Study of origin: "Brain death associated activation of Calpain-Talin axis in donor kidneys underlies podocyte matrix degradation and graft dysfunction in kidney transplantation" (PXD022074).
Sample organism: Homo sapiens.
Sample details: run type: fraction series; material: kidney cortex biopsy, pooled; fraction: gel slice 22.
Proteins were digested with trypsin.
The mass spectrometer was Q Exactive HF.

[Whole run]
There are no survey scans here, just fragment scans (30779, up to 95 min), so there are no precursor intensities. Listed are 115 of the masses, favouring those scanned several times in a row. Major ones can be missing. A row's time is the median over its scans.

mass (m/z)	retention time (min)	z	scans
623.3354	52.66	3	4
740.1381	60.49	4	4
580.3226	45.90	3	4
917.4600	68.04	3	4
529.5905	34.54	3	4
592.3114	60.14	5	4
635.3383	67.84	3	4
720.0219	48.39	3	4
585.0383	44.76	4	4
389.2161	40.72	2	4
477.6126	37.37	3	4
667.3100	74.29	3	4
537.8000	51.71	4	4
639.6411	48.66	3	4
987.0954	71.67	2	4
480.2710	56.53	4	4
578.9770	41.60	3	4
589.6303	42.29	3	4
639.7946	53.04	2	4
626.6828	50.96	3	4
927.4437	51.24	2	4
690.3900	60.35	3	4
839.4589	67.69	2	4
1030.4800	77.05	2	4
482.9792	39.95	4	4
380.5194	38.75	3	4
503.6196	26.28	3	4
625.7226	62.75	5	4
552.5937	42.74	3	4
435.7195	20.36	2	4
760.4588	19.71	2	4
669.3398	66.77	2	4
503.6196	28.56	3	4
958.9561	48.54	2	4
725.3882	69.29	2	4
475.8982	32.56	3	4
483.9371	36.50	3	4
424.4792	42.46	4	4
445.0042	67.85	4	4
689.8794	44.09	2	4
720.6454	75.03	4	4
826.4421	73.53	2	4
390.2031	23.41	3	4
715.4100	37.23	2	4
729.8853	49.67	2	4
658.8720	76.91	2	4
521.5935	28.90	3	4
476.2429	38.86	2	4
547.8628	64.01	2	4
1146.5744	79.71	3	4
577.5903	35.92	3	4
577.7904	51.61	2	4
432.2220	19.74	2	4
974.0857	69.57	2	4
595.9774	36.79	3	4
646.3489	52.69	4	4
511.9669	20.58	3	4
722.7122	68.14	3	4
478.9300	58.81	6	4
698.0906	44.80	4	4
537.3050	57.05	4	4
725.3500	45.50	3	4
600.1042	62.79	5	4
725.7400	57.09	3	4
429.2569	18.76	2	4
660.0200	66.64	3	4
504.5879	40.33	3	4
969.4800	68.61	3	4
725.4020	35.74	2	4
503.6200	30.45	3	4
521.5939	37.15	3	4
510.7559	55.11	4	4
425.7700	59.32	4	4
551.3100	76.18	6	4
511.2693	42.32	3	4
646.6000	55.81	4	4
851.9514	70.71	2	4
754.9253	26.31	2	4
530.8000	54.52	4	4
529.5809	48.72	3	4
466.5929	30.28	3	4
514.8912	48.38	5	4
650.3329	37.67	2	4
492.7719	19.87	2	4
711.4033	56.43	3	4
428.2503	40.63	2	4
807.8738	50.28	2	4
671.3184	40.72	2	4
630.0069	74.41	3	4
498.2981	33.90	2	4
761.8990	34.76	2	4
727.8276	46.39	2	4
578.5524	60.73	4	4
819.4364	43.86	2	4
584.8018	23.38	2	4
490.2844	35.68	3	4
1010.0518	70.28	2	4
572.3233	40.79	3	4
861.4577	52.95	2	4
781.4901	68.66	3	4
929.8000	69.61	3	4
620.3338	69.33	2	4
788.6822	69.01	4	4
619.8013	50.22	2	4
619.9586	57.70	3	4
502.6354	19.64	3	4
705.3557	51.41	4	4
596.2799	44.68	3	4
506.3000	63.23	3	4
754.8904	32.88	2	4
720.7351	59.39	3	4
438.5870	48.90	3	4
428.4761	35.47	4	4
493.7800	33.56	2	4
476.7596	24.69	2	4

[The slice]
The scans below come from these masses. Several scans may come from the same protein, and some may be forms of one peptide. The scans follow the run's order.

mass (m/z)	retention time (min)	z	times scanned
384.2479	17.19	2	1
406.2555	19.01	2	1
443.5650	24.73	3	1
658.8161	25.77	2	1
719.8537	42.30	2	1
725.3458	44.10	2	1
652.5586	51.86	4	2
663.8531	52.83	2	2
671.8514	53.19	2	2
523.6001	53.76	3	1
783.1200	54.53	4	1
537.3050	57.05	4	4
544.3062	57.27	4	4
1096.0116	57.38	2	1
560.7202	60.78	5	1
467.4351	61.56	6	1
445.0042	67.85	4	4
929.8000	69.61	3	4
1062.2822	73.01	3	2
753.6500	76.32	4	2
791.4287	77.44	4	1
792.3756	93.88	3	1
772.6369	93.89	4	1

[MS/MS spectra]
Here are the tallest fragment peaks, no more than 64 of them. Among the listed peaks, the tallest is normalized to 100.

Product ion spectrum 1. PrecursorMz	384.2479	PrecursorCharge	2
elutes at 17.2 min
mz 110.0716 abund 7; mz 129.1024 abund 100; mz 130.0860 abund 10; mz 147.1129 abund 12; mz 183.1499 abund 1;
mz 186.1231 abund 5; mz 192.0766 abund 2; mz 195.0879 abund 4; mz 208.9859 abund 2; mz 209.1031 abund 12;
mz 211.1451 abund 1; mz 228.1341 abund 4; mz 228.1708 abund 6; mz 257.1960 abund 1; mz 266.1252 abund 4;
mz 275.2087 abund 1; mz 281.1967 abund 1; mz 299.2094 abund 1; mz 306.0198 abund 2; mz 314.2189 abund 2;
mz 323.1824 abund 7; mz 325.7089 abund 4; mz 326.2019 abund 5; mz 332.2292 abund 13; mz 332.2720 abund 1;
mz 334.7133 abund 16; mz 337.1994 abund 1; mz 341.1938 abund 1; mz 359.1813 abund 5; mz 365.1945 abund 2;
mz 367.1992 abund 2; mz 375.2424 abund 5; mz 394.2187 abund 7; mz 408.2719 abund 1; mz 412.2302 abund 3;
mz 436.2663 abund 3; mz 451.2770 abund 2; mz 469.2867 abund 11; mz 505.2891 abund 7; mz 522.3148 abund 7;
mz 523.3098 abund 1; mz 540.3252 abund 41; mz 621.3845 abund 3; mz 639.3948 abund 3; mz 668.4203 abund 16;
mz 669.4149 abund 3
Peak assignments:
129.1024: y1-H2O
540.3252: y5
334.7133: y6 2+
668.4203: y6
332.2292: y3
147.1129: y1
209.1031: int. AH
469.2867: y4
130.0860: y1-NH3
110.0716: immonium H
394.2187: int. KAHG
323.1824: int. HGK
228.1708: b2
186.1231: int. GK
326.2019: y6-NH3 2+
375.2424: parent-H2O 2+
266.1252: int. AHG
195.0879: int. HG
621.3845: b6
436.2663: b4
451.2770: y4-H2O
314.2189: y3-H2O
275.2087: y2
408.2719: a4
337.1994: int. KAH
299.2094: b3
211.1451: b2-NH3
281.1967: b3-H2O
257.1960: y2-H2O
Matches:
- VKAHGKK | almost certain

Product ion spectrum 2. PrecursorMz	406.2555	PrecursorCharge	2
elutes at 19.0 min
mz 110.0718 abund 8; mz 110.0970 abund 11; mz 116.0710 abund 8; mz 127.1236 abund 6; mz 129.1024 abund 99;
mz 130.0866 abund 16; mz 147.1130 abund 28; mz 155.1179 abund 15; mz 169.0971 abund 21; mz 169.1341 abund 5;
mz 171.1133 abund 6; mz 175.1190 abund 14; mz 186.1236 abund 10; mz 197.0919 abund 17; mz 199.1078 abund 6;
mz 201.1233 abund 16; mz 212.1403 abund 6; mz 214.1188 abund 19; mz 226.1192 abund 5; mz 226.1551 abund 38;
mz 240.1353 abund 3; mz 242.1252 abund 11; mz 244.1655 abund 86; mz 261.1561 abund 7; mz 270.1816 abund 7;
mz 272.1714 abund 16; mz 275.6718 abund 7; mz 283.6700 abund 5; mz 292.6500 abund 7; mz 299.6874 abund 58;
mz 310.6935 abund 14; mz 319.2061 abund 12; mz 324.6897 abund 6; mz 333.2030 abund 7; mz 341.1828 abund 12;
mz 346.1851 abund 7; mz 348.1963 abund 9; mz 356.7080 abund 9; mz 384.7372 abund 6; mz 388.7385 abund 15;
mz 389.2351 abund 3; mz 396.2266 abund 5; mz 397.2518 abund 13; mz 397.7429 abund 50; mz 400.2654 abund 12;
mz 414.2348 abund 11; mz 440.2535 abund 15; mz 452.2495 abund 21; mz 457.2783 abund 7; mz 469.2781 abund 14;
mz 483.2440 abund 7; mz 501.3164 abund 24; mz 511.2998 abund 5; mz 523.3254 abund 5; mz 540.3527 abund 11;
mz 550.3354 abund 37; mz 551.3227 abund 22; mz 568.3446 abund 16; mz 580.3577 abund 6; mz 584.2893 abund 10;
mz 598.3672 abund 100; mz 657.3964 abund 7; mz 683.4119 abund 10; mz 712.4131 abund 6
Peak assignments:
129.1024: y1-H2O
244.1655: y2
397.7429: parent-NH3 2+
226.1551: y2-H2O
550.3354: b5-H2O
147.1130: y1
551.3227: b5-NH3
452.2495: b4-NH3
568.3446: b5
130.0866: y1-NH3
155.1179: b1
469.2781: b4
397.2518: parent-H2O 2+
341.1828: b3
414.2348: int. GEKV
540.3527: a5
657.3964: y6
275.6718: b5-H2O 2+
333.2030: b6 2+
324.6897: b6-NH3 2+
212.1403: b2
127.1236: a1
Matches:
- [Delta:H(2)C(2)]-KGEKVPK | more likely than not

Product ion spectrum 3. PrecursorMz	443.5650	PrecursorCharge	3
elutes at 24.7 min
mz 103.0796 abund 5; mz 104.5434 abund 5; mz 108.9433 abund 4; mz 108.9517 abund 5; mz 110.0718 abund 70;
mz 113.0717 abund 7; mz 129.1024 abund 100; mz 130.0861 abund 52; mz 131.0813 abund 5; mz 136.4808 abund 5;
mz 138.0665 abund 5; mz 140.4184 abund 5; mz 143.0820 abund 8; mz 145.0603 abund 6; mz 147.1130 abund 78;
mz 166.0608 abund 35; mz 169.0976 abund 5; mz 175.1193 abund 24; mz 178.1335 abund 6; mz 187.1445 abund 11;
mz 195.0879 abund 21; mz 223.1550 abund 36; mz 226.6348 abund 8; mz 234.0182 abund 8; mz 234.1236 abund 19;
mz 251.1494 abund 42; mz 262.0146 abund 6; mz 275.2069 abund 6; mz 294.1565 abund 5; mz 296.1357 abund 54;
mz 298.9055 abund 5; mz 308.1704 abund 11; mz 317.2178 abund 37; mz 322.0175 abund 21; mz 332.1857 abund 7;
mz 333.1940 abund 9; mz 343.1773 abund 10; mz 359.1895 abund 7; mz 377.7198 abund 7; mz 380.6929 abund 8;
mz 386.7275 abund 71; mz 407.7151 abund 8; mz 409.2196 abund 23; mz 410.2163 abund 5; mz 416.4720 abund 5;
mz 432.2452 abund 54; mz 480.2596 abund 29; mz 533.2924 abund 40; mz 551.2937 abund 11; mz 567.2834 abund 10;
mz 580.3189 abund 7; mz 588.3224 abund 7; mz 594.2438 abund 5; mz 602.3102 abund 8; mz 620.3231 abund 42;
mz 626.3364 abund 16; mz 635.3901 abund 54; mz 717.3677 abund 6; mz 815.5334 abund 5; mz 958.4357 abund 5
Peak assignments:
129.1024: y1-H2O
147.1130: y1
110.0718: immonium H
432.2452: y4
296.1357: b3
130.0861: y1-NH3
251.1494: int. HI
620.3231: y6
533.2924: y5
317.2178: y3
223.1550: int. HI-CO
480.2596: b5
409.2196: b4
195.0879: int. GH
551.2937: b6
308.1704: int. GHI
380.6929: y8-H2O 2+
602.3102: y6-H2O
143.0820: int. AA
131.0813: a2
Matches:
- TGHIAAGTSTN[Deamidated]GIK | almost certain

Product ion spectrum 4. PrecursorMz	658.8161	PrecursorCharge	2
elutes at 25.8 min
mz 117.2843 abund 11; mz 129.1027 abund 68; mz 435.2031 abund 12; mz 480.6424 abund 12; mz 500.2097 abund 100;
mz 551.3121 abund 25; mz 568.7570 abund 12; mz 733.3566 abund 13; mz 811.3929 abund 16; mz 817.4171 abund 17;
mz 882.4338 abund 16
Peak assignments:
500.2097: b4
129.1027: y1-H2O
817.4171: y7
882.4338: b8
811.3929: b7
435.2031: y3
Matches:
- [Acetyl]-RGEDPTIAC[Carbamidomethyl]QK | less likely

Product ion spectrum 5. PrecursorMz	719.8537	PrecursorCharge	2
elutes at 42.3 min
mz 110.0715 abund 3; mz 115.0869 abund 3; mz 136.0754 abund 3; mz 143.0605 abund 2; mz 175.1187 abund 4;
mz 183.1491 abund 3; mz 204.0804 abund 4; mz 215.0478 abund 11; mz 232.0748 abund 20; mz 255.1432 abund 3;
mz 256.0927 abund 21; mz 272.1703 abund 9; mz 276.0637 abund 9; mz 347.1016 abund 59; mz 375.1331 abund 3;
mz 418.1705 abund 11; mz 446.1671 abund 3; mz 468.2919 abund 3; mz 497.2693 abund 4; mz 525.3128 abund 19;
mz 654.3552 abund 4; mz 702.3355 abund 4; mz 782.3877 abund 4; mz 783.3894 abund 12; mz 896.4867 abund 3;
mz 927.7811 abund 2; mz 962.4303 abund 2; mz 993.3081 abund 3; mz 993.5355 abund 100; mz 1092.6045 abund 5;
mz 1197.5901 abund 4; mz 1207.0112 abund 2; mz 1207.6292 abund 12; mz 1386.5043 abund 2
Peak assignments:
993.5355: y9
347.1016: b3
232.0748: b2
525.3128: y5
1207.6292: y11
272.1703: y2
276.0637: int. C[Carbamidomethyl]D
1092.6045: y10
175.1187: y1
204.0804: a2
497.2693: y9 2+
654.3552: y6
255.1432: y2-NH3
446.1671: b4
375.1331: int. C[Carbamidomethyl]DV
468.2919: y4
896.4867: y8
Matches:
- AC[Carbamidomethyl]DVPIEEGPVPR | almost certain

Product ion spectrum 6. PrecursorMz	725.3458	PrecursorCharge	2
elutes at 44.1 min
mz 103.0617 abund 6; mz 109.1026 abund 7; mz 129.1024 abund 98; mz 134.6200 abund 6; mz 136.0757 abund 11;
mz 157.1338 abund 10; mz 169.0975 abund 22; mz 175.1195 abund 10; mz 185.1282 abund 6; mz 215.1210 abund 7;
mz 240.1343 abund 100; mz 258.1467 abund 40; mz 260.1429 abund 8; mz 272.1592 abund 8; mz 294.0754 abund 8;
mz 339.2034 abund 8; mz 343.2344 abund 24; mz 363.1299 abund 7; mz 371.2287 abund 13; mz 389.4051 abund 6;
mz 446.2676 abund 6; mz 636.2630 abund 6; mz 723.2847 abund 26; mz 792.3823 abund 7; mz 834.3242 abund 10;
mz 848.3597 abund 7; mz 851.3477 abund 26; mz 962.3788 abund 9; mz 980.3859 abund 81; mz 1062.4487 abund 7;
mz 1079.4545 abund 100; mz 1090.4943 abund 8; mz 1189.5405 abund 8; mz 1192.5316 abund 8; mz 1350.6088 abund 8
Peak assignments:
240.1343: b3-H2O
1079.4545: y8
980.3859: y7
258.1467: b3
851.3477: y6
723.2847: y5
343.2344: a4
169.0975: b2-H2O
371.2287: b4
834.3242: y6-NH3
157.1338: int. AI-CO
962.3788: y7-H2O
1350.6088: y11
1192.5316: y9
272.1592: int. SAI
294.0754: y2
636.2630: y4
185.1282: int. AI
Matches:
- VSAIVEQSWRDC[Carbamidomethyl] | almost certain

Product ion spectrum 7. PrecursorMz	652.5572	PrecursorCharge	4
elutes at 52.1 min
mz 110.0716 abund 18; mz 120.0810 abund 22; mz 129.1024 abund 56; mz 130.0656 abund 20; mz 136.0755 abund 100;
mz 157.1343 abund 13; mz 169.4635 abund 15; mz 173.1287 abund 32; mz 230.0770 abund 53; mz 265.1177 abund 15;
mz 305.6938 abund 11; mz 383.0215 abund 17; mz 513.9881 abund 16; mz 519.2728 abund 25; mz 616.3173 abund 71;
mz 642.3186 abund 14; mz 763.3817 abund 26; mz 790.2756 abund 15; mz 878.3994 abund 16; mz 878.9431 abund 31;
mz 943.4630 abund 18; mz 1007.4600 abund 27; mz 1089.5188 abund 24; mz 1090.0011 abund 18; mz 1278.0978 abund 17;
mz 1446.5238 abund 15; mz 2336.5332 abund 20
Peak assignments:
136.0755: immonium Y
616.3173: y5
230.0770: b2
878.9431: y14 2+
1007.4600: y8
763.3817: y6
519.2728: y4
1089.5188: y17 2+
120.0810: immonium F
110.0716: immonium H
943.4630: y15 2+
Matches:
- NDSIYEELQKHDKEDFPASWR | highly likely

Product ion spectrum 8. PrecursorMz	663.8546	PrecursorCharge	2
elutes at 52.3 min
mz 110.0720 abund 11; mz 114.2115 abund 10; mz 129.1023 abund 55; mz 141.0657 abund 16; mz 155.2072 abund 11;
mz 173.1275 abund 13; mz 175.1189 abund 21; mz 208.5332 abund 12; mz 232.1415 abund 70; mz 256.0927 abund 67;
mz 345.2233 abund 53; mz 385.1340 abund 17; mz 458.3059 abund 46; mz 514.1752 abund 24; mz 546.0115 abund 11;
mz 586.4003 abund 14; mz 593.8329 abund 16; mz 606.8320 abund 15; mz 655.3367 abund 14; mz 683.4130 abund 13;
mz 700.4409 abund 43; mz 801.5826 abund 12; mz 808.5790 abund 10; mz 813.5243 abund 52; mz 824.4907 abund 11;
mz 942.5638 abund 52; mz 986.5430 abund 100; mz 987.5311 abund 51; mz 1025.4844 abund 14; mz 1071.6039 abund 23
Peak assignments:
232.1415: y2
256.0927: b2
345.2233: y3
813.5243: y7
942.5638: y8
458.3059: y4
700.4409: y6
514.1752: b4
1071.6039: y9
175.1189: y1
385.1340: b3
593.8329: y10 2+
141.0657: b1
655.3367: parent-NH3 2+
586.4003: y5
683.4130: y6-NH3
Matches:
- [Delta:H(2)C(2)]-NDEELNKLLGR | highly likely

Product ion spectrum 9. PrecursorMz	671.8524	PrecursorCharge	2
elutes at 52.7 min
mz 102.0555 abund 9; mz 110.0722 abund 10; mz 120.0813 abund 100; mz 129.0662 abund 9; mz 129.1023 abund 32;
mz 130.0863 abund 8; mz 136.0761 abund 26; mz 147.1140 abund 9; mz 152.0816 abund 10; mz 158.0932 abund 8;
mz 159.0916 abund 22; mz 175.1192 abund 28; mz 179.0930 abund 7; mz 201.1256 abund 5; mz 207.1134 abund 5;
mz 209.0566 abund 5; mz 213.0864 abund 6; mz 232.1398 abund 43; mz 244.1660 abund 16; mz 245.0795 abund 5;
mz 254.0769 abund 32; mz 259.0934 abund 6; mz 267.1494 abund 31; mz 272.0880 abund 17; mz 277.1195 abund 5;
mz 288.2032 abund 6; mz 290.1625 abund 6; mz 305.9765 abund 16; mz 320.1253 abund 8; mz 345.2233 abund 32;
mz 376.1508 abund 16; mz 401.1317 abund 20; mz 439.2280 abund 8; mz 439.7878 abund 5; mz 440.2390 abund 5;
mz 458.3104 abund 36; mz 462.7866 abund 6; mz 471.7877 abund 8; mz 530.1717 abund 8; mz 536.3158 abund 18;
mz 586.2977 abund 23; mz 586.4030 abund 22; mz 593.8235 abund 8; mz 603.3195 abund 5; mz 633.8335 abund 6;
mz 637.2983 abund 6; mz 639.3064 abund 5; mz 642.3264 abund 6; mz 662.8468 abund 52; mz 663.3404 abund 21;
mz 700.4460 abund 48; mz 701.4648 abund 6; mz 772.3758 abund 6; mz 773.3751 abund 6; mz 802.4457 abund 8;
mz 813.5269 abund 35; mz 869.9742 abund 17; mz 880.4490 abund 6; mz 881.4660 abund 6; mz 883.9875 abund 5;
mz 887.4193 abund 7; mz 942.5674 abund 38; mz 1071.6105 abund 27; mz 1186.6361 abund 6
Compared with scan 8, this peptide measures about 16.00 Da heavier. Shared peaks include scan 8's y3, y4, y5, y6, y7, y8, y9 and y10 2+. Shifted by that mass: that scan's b2 to 272.0880, b3 to 401.1317, b4 to 530.1717.
Peak assignments:
662.8468: parent-H2O 2+
700.4460: y6
232.1398: y2
942.5674: y8
458.3104: y4
813.5269: y7
254.0769: b2-H2O
345.2233: y3
175.1192: y1
1071.6105: y9
586.4030: y5
663.3404: parent-NH3 2+
401.1317: b3
536.3158: y9 2+
272.0880: b2
129.0662: a1
102.0555: immonium E
593.8235: y10 2+
158.0932: y1-NH3
471.7877: y8 2+
530.1717: b4
1186.6361: y10
462.7866: y8-H2O 2+
259.0934: int. EE
Matches:
- [Acetyl]-NDEELNKLLGR | highly likely

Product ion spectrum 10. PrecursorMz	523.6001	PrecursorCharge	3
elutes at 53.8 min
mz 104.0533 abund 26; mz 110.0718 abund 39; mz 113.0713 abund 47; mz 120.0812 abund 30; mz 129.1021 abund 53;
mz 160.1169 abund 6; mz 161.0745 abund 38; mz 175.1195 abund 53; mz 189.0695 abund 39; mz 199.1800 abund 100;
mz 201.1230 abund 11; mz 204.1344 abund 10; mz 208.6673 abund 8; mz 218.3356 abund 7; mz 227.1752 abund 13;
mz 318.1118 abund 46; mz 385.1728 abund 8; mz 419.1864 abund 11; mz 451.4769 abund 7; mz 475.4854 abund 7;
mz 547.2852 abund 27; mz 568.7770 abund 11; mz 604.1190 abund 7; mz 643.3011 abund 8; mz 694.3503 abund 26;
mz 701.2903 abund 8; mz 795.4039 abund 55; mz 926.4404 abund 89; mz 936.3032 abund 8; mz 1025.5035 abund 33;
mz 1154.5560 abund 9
Peak assignments:
199.1800: a2
926.4404: y7
795.4039: y6
175.1195: y1
318.1118: int. GME
189.0695: int. GM
161.0745: int. GM-CO
1025.5035: y8
120.0812: immonium F
547.2852: y4
694.3503: y5
104.0533: immonium M
227.1752: b2
419.1864: y3
568.7770: y9-H2O 2+
1154.5560: y9
643.3011: y10 2+
Matches:
- ILGMEVMTFKEDR | almost certain

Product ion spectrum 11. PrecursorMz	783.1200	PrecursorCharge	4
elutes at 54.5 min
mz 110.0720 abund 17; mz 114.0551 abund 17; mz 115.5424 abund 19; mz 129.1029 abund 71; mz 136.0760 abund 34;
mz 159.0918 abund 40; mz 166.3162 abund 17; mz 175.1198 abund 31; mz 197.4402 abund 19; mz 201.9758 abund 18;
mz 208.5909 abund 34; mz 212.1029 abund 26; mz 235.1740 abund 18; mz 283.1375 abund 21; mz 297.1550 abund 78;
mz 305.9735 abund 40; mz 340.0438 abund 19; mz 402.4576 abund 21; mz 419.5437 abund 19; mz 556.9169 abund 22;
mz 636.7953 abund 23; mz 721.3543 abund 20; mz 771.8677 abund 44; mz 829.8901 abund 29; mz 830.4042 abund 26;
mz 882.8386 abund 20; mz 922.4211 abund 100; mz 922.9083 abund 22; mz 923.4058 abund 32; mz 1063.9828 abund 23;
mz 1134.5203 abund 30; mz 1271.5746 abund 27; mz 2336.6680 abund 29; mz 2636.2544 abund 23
Peak assignments:
922.4211: y15 2+
297.1550: int. PAQ
771.8677: y13 2+
159.0918: immonium W
136.0760: immonium Y
175.1198: y1
1134.5203: y9
1271.5746: y10
721.3543: y12 2+
110.0720: immonium H
Matches:
- LDPAQVYASGPNAWDTAVHDASEEYKHR selected as M+2 | about even
- LDPAQVYASGPN[Deamidated]AWDTAVHDASEEYKHR selected as M+1 | less likely
The 1 Da shift has two readings: isotope or deamidation.

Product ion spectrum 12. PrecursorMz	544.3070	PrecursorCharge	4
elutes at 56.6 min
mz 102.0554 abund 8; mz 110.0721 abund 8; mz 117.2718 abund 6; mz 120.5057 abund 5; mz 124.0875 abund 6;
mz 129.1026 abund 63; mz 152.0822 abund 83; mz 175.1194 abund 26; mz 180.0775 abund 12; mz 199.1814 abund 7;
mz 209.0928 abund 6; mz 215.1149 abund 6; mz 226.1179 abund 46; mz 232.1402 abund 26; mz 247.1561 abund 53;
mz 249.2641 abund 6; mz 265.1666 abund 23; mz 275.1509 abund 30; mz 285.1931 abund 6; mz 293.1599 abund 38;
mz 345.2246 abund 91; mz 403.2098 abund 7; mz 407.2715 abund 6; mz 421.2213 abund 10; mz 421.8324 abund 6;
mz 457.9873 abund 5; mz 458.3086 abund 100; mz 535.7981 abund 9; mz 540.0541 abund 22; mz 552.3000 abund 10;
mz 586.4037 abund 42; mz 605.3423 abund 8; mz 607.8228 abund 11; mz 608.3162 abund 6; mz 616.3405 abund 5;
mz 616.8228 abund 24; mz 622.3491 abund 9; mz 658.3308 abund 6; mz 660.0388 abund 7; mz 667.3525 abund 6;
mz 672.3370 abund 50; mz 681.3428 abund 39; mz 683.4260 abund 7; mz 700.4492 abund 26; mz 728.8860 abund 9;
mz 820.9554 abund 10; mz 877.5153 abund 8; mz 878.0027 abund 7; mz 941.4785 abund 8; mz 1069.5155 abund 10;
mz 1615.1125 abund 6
Against scan 9, the neutral mass is about 831.51 Da heavier. The peaks in common include scan 9's y1, y2, y3, y4, y5 and y6.
Peak assignments:
458.3086: y4
345.2246: y3
152.0822: a1
672.3370: b11-H2O 2+
586.4037: y5
681.3428: b11 2+
293.1599: b2
275.1509: b2-H2O
700.4492: y6
175.1194: y1
232.1402: y2
616.8228: b10 2+
265.1666: a2
540.0541: parent-NH3 4+
180.0775: b1
607.8228: b10-H2O 2+
552.3000: b9 2+
421.2213: b3
820.9554: y14 2+
728.8860: y12 2+
102.0554: immonium E
605.3423: b5
877.5153: y15 2+
110.0721: immonium H
403.2098: b3-H2O
683.4260: y6-NH3
608.3162: b10-NH3 2+
407.2715: y7 2+
215.1149: y2-NH3
285.1931: y5-NH3 2+
Matches:
- [Acetyl]-HLQLAIRNDEELNKLLGR | highly likely

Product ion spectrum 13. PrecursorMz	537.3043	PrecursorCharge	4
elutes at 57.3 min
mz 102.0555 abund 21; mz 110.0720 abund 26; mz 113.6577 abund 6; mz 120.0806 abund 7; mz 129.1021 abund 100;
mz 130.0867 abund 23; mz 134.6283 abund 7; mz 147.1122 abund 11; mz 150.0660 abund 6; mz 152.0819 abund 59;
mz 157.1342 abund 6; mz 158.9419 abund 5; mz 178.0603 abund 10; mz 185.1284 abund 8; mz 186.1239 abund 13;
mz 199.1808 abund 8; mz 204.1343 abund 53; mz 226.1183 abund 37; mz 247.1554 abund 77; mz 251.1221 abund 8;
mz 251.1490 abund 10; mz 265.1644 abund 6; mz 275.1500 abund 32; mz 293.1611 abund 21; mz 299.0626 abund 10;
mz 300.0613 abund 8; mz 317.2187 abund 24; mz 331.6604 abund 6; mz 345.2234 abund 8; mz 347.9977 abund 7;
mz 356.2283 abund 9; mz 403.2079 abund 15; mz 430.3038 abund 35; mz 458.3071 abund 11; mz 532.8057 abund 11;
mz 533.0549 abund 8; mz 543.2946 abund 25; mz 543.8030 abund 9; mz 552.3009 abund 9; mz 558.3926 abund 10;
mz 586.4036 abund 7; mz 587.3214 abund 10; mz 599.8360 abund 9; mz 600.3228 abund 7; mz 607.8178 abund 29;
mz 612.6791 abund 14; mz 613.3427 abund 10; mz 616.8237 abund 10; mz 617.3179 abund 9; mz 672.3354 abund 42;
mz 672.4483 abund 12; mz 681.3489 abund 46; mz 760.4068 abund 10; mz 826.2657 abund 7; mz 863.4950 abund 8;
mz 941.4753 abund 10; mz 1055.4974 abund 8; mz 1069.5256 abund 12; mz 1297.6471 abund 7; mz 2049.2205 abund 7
Peak assignments:
129.1021: y1-H2O
152.0819: a1
204.1343: y2
681.3489: b11 2+
672.3354: b11-H2O 2+
430.3038: y4
275.1500: b2-H2O
607.8178: b10-H2O 2+
110.0720: immonium H
543.2946: b9-H2O 2+
317.2187: y3
130.0867: y1-NH3
293.1611: b2
102.0555: immonium E
403.2079: b3-H2O
186.1239: y2-H2O
672.4483: y6
532.8057: parent-H2O 4+
147.1122: y1
558.3926: y5
587.3214: b5-H2O
616.8237: b10 2+
552.3009: b9 2+
356.2283: int. LNK
863.4950: y15 2+
185.1284: int. LA
533.0549: parent-NH3 4+
265.1644: a2
157.1342: int. LA-CO
Matches:
- [Acetyl]-HLQLAIRNDEELNKLLGK | highly likely

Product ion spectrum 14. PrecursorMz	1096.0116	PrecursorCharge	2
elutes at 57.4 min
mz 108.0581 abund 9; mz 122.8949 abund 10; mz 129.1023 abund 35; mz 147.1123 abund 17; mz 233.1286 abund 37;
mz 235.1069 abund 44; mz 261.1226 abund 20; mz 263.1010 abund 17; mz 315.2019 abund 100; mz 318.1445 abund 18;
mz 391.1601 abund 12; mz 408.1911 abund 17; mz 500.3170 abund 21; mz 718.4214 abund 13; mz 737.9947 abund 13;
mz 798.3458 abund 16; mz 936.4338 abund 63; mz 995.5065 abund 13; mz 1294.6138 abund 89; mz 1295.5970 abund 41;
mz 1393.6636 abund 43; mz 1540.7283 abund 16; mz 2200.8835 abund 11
Peak assignments:
315.2019: y3
1294.6138: y12
235.1069: a2
1393.6636: y13
233.1286: int. PY-CO
129.1023: y1-H2O
500.3170: y5
261.1226: int. PY
318.1445: int. GPY
263.1010: b2
408.1911: int. PYF
147.1123: y1
1540.7283: y14
798.3458: b7
718.4214: y7
391.1601: b4
Matches:
- DFAGPYFVSEDNMAFGKPAK | highly likely

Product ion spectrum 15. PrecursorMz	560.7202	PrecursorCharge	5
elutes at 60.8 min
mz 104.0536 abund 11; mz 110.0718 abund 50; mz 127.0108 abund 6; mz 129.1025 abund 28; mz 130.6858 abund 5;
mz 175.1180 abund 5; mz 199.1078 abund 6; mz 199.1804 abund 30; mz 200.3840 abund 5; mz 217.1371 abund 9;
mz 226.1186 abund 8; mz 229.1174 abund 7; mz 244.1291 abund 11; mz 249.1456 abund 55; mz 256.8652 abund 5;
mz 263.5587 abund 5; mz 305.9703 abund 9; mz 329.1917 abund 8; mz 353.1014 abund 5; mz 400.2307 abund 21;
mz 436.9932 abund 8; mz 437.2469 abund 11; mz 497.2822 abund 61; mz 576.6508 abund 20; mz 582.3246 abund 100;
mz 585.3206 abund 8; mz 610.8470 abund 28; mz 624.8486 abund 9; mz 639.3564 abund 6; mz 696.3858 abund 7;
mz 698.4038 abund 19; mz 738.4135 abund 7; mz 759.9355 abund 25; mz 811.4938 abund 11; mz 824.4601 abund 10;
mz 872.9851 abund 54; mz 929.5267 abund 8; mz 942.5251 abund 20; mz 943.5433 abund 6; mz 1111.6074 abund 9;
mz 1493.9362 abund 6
Peak assignments:
582.3246: y15 3+
497.2822: y5
249.1456: y5 2+
872.9851: y15 2+
110.0718: immonium H
199.1804: a2
759.9355: y13 2+
400.2307: y4
942.5251: b8
698.4038: b6
244.1291: int. DK
811.4938: b7
104.0536: immonium M
824.4601: y14 2+
226.1186: int. PAG
329.1917: y3
929.5267: y16 2+
229.1174: int. LD
175.1180: y1
Matches:
- LLDKVELMLPEKLRPLYNHPAGPR | highly likely

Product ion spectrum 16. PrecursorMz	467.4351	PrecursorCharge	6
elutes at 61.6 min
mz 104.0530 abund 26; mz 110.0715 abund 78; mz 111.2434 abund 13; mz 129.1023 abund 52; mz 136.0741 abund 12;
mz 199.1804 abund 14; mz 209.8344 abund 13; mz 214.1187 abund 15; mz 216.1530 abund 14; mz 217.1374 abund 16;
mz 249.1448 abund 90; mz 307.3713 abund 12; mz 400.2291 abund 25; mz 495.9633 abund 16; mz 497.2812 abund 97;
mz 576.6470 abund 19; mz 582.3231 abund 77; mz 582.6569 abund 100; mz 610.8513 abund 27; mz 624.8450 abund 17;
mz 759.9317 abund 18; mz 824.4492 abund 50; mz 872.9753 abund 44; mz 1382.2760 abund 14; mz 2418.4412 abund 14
Same neutral mass as scan 15, in a different charge state. Recurring here: that scan's y4, y5, y5 2+, y13 2+, y14 2+, y15 2+ and y15 3+.
Peak assignments:
582.6569: y15 3+ isotope
497.2812: y5
249.1448: y5 2+
110.0715: immonium H
582.3231: y15 3+
824.4492: y14 2+
872.9753: y15 2+
104.0530: immonium M
400.2291: y4
759.9317: y13 2+
199.1804: a2
136.0741: immonium Y
Matches:
- LLDKVELMLPEKLRPLYNHPAGPR | about even

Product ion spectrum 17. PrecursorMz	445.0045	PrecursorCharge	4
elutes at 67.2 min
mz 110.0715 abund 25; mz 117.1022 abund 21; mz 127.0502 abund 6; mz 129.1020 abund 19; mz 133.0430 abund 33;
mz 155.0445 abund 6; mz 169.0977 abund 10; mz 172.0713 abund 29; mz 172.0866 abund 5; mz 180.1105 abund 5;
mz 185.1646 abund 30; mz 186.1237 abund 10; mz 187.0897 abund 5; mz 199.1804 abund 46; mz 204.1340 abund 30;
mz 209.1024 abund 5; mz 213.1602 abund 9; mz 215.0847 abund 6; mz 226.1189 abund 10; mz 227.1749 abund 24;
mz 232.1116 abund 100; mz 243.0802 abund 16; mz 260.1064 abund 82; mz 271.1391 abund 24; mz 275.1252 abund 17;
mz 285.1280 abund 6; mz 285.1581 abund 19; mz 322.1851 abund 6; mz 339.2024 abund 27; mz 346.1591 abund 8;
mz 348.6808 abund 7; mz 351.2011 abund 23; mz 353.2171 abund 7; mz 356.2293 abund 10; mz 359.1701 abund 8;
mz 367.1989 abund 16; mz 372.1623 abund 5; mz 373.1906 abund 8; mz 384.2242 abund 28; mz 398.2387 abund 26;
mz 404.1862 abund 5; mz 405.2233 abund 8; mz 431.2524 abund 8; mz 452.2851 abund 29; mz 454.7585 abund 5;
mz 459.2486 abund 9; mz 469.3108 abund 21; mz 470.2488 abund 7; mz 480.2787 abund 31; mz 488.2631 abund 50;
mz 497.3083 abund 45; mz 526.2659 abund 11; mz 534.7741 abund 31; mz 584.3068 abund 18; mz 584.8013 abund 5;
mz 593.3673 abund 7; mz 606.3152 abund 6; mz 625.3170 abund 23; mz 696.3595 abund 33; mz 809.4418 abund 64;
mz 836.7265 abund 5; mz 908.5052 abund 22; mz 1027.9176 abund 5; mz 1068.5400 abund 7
Peak assignments:
232.1116: int. VC[Carbamidomethyl]-CO
260.1064: int. VC[Carbamidomethyl]
809.4418: y7
488.2631: y4
199.1804: a2
497.3083: b5
133.0430: immonium C(cam)
696.3595: y6
534.7741: y9 2+
480.2787: b5-NH3
185.1646: int. VL-CO
204.1340: y2
172.0713: int. GN
384.2242: int. LGNV
398.2387: b4
110.0715: immonium H
271.1391: int. GNV
227.1749: b2
625.3170: y5
351.2011: y3
908.5052: y8
469.3108: a5
129.1020: y1-H2O
584.3068: y10 2+
275.1252: int. HH
526.2659: y9-NH3 2+
186.1237: y2-H2O
213.1602: int. VL
459.2486: int. LAHH
373.1906: int. LVC[Carbamidomethyl]
405.2233: y7 2+
346.1591: int. AHH
348.6808: y6 2+
470.2488: y4-H2O
1068.5400: y9
593.3673: b6-NH3
322.1851: int. LAH
209.1024: int. AH
454.7585: y8 2+
Matches:
- LLGNVLVC[Carbamidomethyl]VLAHHFGK | almost certain

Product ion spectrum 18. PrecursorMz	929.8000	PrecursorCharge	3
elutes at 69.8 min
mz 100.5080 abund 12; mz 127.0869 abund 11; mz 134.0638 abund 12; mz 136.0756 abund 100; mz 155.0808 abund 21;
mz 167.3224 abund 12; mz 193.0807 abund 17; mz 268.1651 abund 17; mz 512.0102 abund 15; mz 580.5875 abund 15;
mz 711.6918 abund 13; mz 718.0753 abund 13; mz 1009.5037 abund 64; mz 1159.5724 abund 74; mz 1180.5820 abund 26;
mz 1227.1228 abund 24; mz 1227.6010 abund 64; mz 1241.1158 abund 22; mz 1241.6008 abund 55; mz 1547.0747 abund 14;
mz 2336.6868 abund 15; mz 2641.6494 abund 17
Peak assignments:
136.0756: immonium Y
1159.5724: b20 2+
1009.5037: b17 2+
1180.5820: b10
1241.1158: b21 2+
155.0808: b2
193.0807: y2
268.1651: b3
127.0869: a2
Matches:
- GPIMSIYFRDPDRNLIEVSNYISS selected as M+1 | highly likely

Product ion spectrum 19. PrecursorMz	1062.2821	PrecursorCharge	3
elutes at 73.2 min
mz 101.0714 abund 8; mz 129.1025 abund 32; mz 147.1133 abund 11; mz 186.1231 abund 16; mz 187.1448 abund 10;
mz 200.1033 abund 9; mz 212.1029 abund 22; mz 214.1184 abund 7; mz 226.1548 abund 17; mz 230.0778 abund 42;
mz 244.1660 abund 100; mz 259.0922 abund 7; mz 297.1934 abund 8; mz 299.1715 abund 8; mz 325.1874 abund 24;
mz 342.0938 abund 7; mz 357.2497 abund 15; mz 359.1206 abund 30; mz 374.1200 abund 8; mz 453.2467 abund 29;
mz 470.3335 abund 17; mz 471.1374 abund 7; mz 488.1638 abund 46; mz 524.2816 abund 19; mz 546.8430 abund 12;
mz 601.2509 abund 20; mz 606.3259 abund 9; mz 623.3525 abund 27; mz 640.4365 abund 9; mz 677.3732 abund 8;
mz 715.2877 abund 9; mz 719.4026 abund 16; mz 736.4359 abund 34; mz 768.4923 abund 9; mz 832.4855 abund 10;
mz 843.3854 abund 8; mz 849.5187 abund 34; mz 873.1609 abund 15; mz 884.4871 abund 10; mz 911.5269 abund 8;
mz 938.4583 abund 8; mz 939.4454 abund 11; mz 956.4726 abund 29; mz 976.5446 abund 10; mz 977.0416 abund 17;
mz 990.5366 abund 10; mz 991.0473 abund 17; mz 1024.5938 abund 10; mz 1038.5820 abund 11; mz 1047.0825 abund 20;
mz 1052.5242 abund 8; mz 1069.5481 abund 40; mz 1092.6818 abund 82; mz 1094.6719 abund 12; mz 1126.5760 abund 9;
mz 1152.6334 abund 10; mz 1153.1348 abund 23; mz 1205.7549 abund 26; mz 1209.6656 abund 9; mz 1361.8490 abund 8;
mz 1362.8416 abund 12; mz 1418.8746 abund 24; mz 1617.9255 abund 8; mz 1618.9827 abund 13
Peak assignments:
244.1660: y2
1092.6818: y10
488.1638: b4
230.0778: b2
1069.5481: b9
129.1025: y1-H2O
359.1206: b3
453.2467: int. PNIQ
956.4726: b8
623.3525: int. PNIQAV
1205.7549: y11
325.1874: int. LPN
1418.8746: y14
1153.1348: b22 2+ isotope
212.1029: int. PN
601.2509: b5
1047.0825: b20 2+
524.2816: int. PNIQA
226.1548: y2-H2O
470.3335: y4
186.1231: int. GK
357.2497: y3
546.8430: y10 2+
1362.8416: y13 isotope
147.1133: y1
939.4454: b8-NH3
1038.5820: b20-NH3 2+
1152.6334: b22 2+
990.5366: b19 2+
640.4365: y6
1126.5760: b10
200.1033: int. AQ
768.4923: y7
715.2877: b6
843.3854: b7
938.4583: b8-H2O
1052.5242: b9-NH3
374.1200: int. DEE
299.1715: int. QAV
1361.8490: y13
101.0714: immonium Q
677.3732: b12 2+
259.0922: int. EE
471.1374: b4-NH3
342.0938: b3-NH3
214.1184: int. GGV
Matches:
- NDEELNKLLGKVTIAQGGVLPNIQAVLLPK | almost certain

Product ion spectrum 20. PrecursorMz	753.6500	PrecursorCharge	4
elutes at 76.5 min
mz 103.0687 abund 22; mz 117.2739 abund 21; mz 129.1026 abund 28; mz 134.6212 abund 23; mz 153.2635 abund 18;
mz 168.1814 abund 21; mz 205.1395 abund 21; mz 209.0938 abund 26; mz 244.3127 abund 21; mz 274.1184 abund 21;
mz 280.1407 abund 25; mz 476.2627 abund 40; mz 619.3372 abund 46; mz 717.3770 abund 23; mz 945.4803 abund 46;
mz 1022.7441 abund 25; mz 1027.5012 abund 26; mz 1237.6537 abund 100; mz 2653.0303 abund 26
Peak assignments:
1237.6537: y10
619.3372: y10 2+
945.4803: b10
476.2627: b5
129.1026: y1-H2O
280.1407: b3
717.3770: b8
Matches:
- AAHPVPGSLDIC[Carbamidomethyl]LITEVPLEEMIQHLK selected as M+1 | about even

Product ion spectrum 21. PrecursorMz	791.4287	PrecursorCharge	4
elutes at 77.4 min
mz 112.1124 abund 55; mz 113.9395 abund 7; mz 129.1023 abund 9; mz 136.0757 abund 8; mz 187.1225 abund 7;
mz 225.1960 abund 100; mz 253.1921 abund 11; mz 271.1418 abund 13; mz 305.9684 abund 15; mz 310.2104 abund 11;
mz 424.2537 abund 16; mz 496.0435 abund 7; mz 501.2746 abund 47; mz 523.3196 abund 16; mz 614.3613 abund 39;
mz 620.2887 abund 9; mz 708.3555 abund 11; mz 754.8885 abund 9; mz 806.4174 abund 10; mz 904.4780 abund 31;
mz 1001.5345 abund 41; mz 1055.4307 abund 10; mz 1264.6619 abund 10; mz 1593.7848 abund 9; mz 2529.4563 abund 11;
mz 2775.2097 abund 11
Peak assignments:
225.1960: a2
112.1124: a1
501.2746: y9 2+
1001.5345: y9
904.4780: y8
424.2537: b4
523.3196: b5
253.1921: b2
708.3555: y6
310.2104: b3
129.1023: y1-H2O
136.0757: immonium Y
Matches:
- [Delta:H(2)C(2)]-LLGNVLVC[Carbamidomethyl]VLAHHFGKEFTPPVQAAYQK | about even

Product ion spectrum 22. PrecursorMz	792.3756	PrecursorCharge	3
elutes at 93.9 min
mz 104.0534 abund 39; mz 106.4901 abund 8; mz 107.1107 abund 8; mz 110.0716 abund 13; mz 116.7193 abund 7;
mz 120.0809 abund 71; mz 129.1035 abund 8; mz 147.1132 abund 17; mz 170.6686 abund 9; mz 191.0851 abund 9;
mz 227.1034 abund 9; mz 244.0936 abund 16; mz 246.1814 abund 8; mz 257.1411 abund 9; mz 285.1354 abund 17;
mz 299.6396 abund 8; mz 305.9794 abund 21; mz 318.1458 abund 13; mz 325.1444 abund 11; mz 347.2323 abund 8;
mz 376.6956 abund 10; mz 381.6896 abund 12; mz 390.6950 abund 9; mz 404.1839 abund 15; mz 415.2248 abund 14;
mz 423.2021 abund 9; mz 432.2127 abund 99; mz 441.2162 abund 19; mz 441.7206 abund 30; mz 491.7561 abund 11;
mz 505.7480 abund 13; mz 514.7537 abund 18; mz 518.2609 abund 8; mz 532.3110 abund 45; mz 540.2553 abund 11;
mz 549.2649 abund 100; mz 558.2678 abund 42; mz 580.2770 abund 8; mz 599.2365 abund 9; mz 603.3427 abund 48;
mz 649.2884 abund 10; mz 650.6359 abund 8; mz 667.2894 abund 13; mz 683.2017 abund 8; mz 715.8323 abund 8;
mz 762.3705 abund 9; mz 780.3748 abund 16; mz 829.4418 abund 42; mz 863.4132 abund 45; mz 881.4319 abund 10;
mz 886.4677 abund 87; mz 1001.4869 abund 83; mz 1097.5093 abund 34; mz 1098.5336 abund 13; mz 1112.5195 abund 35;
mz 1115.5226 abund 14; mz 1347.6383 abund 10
Peak assignments:
549.2649: b10-H2O 2+
432.2127: b8-H2O 2+
886.4677: y9
1001.4869: y10
120.0809: immonium F
603.3427: y6
532.3110: y5
863.4132: b8-H2O
558.2678: b10 2+
829.4418: y8
104.0534: immonium M
1112.5195: y11-NH3
1097.5093: b10-H2O
441.2162: b8 2+
514.7537: b9 2+
285.1354: b2
147.1132: y1
244.0936: int. QD
780.3748: b7
404.1839: b3-H2O
1115.5226: b10
415.2248: y8 2+
505.7480: b9-H2O 2+
667.2894: b6
110.0716: immonium H
381.6896: b7-H2O 2+
325.1444: b6-H2O 2+
649.2884: b6-H2O
1347.6383: y13
881.4319: b8
762.3705: b7-H2O
390.6950: b7 2+
257.1411: a2
227.1034: int. PE
129.1035: y1-H2O
246.1814: y2
347.2323: y3
Matches:
- HFHGTSLTFSMQDGPEAGQTVK | almost certain

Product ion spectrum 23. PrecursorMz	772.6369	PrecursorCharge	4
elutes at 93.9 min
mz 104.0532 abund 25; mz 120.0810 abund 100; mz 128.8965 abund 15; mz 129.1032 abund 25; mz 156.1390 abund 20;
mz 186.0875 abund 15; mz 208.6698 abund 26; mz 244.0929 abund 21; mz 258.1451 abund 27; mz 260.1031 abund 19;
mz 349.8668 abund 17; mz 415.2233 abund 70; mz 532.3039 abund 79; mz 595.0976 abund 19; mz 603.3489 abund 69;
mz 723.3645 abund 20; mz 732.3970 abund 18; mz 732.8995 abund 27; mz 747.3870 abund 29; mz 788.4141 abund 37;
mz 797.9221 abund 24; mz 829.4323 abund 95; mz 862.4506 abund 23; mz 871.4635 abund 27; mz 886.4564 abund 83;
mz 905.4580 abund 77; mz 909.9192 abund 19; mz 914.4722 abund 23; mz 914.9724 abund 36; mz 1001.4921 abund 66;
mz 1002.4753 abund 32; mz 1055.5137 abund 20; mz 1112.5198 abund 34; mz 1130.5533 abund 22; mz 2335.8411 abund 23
Relative to scan 22, the neutral mass is about 712.41 Da heavier. Recurring here: scan 22's y5, y6, y8, y8 2+, y9 and y10. Moved by the same mass, divided by the ion's charge: scan 22's b10 2+ to 914.4722 (b17 2+ here).
Peak assignments:
120.0810: immonium F
829.4323: y8
886.4564: y9
532.3039: y5
905.4580: b17-H2O 2+
415.2233: y8 2+
603.3489: y6
1001.4921: y10
788.4141: b15-H2O 2+
914.9724: b17 2+ isotope
1112.5198: y11-NH3
258.1451: b3
129.1032: a2
104.0532: immonium M
862.4506: b16-NH3 2+
914.4722: b17 2+
244.0929: int. QD
732.3970: y7
186.0875: int. GQ
Matches:
- VGTVVEKHFHGTSLTFSMQDGPEAGQTVK | highly likely

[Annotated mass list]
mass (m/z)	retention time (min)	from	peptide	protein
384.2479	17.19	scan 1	VKAHGKK	HBB (or a close relative)
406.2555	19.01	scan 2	[Delta:H(2)C(2)]-KGEKVPK (uncertain)	HMGN2, if the peptide is right
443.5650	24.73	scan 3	TGHIAAGTSTN[Deamidated]GIK	AGA
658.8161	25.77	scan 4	[Acetyl]-RGEDPTIAC[Carbamidomethyl]QK (only a guess)	AGA, if the peptide is right
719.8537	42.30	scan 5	AC[Carbamidomethyl]DVPIEEGPVPR	GLOD5
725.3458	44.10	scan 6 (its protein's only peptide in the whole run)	VSAIVEQSWRDC[Carbamidomethyl]	UBE2A (rests on one peptide)
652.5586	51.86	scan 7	NDSIYEELQKHDKEDFPASWR	FHIT
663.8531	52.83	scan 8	[Delta:H(2)C(2)]-NDEELNKLLGR	H2AC4 (or a close relative)
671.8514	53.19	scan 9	[Acetyl]-NDEELNKLLGR	H2AC4 (or a close relative)
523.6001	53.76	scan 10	ILGMEVMTFKEDR	GLOD5
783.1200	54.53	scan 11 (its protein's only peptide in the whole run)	LDPAQVYASGPNAWDTAVHDASEEYKHR selected as M+2 (only a guess)	TMEM222, if the peptide is right (rests on one peptide)
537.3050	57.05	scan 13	[Acetyl]-HLQLAIRNDEELNKLLGK	H2AC7 (or a close relative)
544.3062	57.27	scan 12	[Acetyl]-HLQLAIRNDEELNKLLGR	H2AC4 (or a close relative)
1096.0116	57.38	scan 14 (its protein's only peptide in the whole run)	DFAGPYFVSEDNMAFGKPAK	TMEM222 (rests on one peptide)
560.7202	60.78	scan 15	LLDKVELMLPEKLRPLYNHPAGPR	MPC2
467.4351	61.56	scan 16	LLDKVELMLPEKLRPLYNHPAGPR (uncertain)	MPC2, if the peptide is right
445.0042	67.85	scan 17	LLGNVLVC[Carbamidomethyl]VLAHHFGK	HBB (or a close relative)
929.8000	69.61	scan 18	GPIMSIYFRDPDRNLIEVSNYISS selected as M+1	GLOD5
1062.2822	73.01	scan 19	NDEELNKLLGKVTIAQGGVLPNIQAVLLPK	H2AC7 (or a close relative)
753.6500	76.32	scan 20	AAHPVPGSLDIC[Carbamidomethyl]LITEVPLEEMIQHLK selected as M+1 (uncertain)	GLOD5, if the peptide is right
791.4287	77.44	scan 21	[Delta:H(2)C(2)]-LLGNVLVC[Carbamidomethyl]VLAHHFGKEFTPPVQAAYQK (only a guess)	HBB (or a close relative), if the peptide is right
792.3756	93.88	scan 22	HFHGTSLTFSMQDGPEAGQTVK	FHIT
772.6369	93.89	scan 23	VGTVVEKHFHGTSLTFSMQDGPEAGQTVK	FHIT

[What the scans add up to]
- Scans 1 and 17: 2 peptides of Hemoglobin subunit beta (HBB, P68871). These scans cover residues 61-67 and 106-121 of its 147 residues. 1 of the peptides could also come from a close relative. Scan 21 may belong here too.
- Scans 5, 10 and 18: 3 peptides of Glyoxalase domain-containing protein 5 (GLOD5, A6NK44). These scans cover residues 58-70, 120-132 and 137-160 of its 160 residues. Scan 20 may belong here too.
- Scans 7, 22 and 23: 3 peptides of Bis(5'-adenosyl)-triphosphatase (FHIT, P49789). These scans cover residues 65-93 and 110-130 of its 147 residues.
- Scans 8, 9 and 12: 2 peptides of Histone H2A type 1-B/E (H2AC4, P04908). These scans cover residues 83-100 of its 130 residues. Each could also come from a close relative.
- Scans 13 and 19: 2 peptides of Histone H2A type 1-D (H2AC7, P20671). These scans cover residues 83-119 of its 130 residues. Each could also come from a close relative.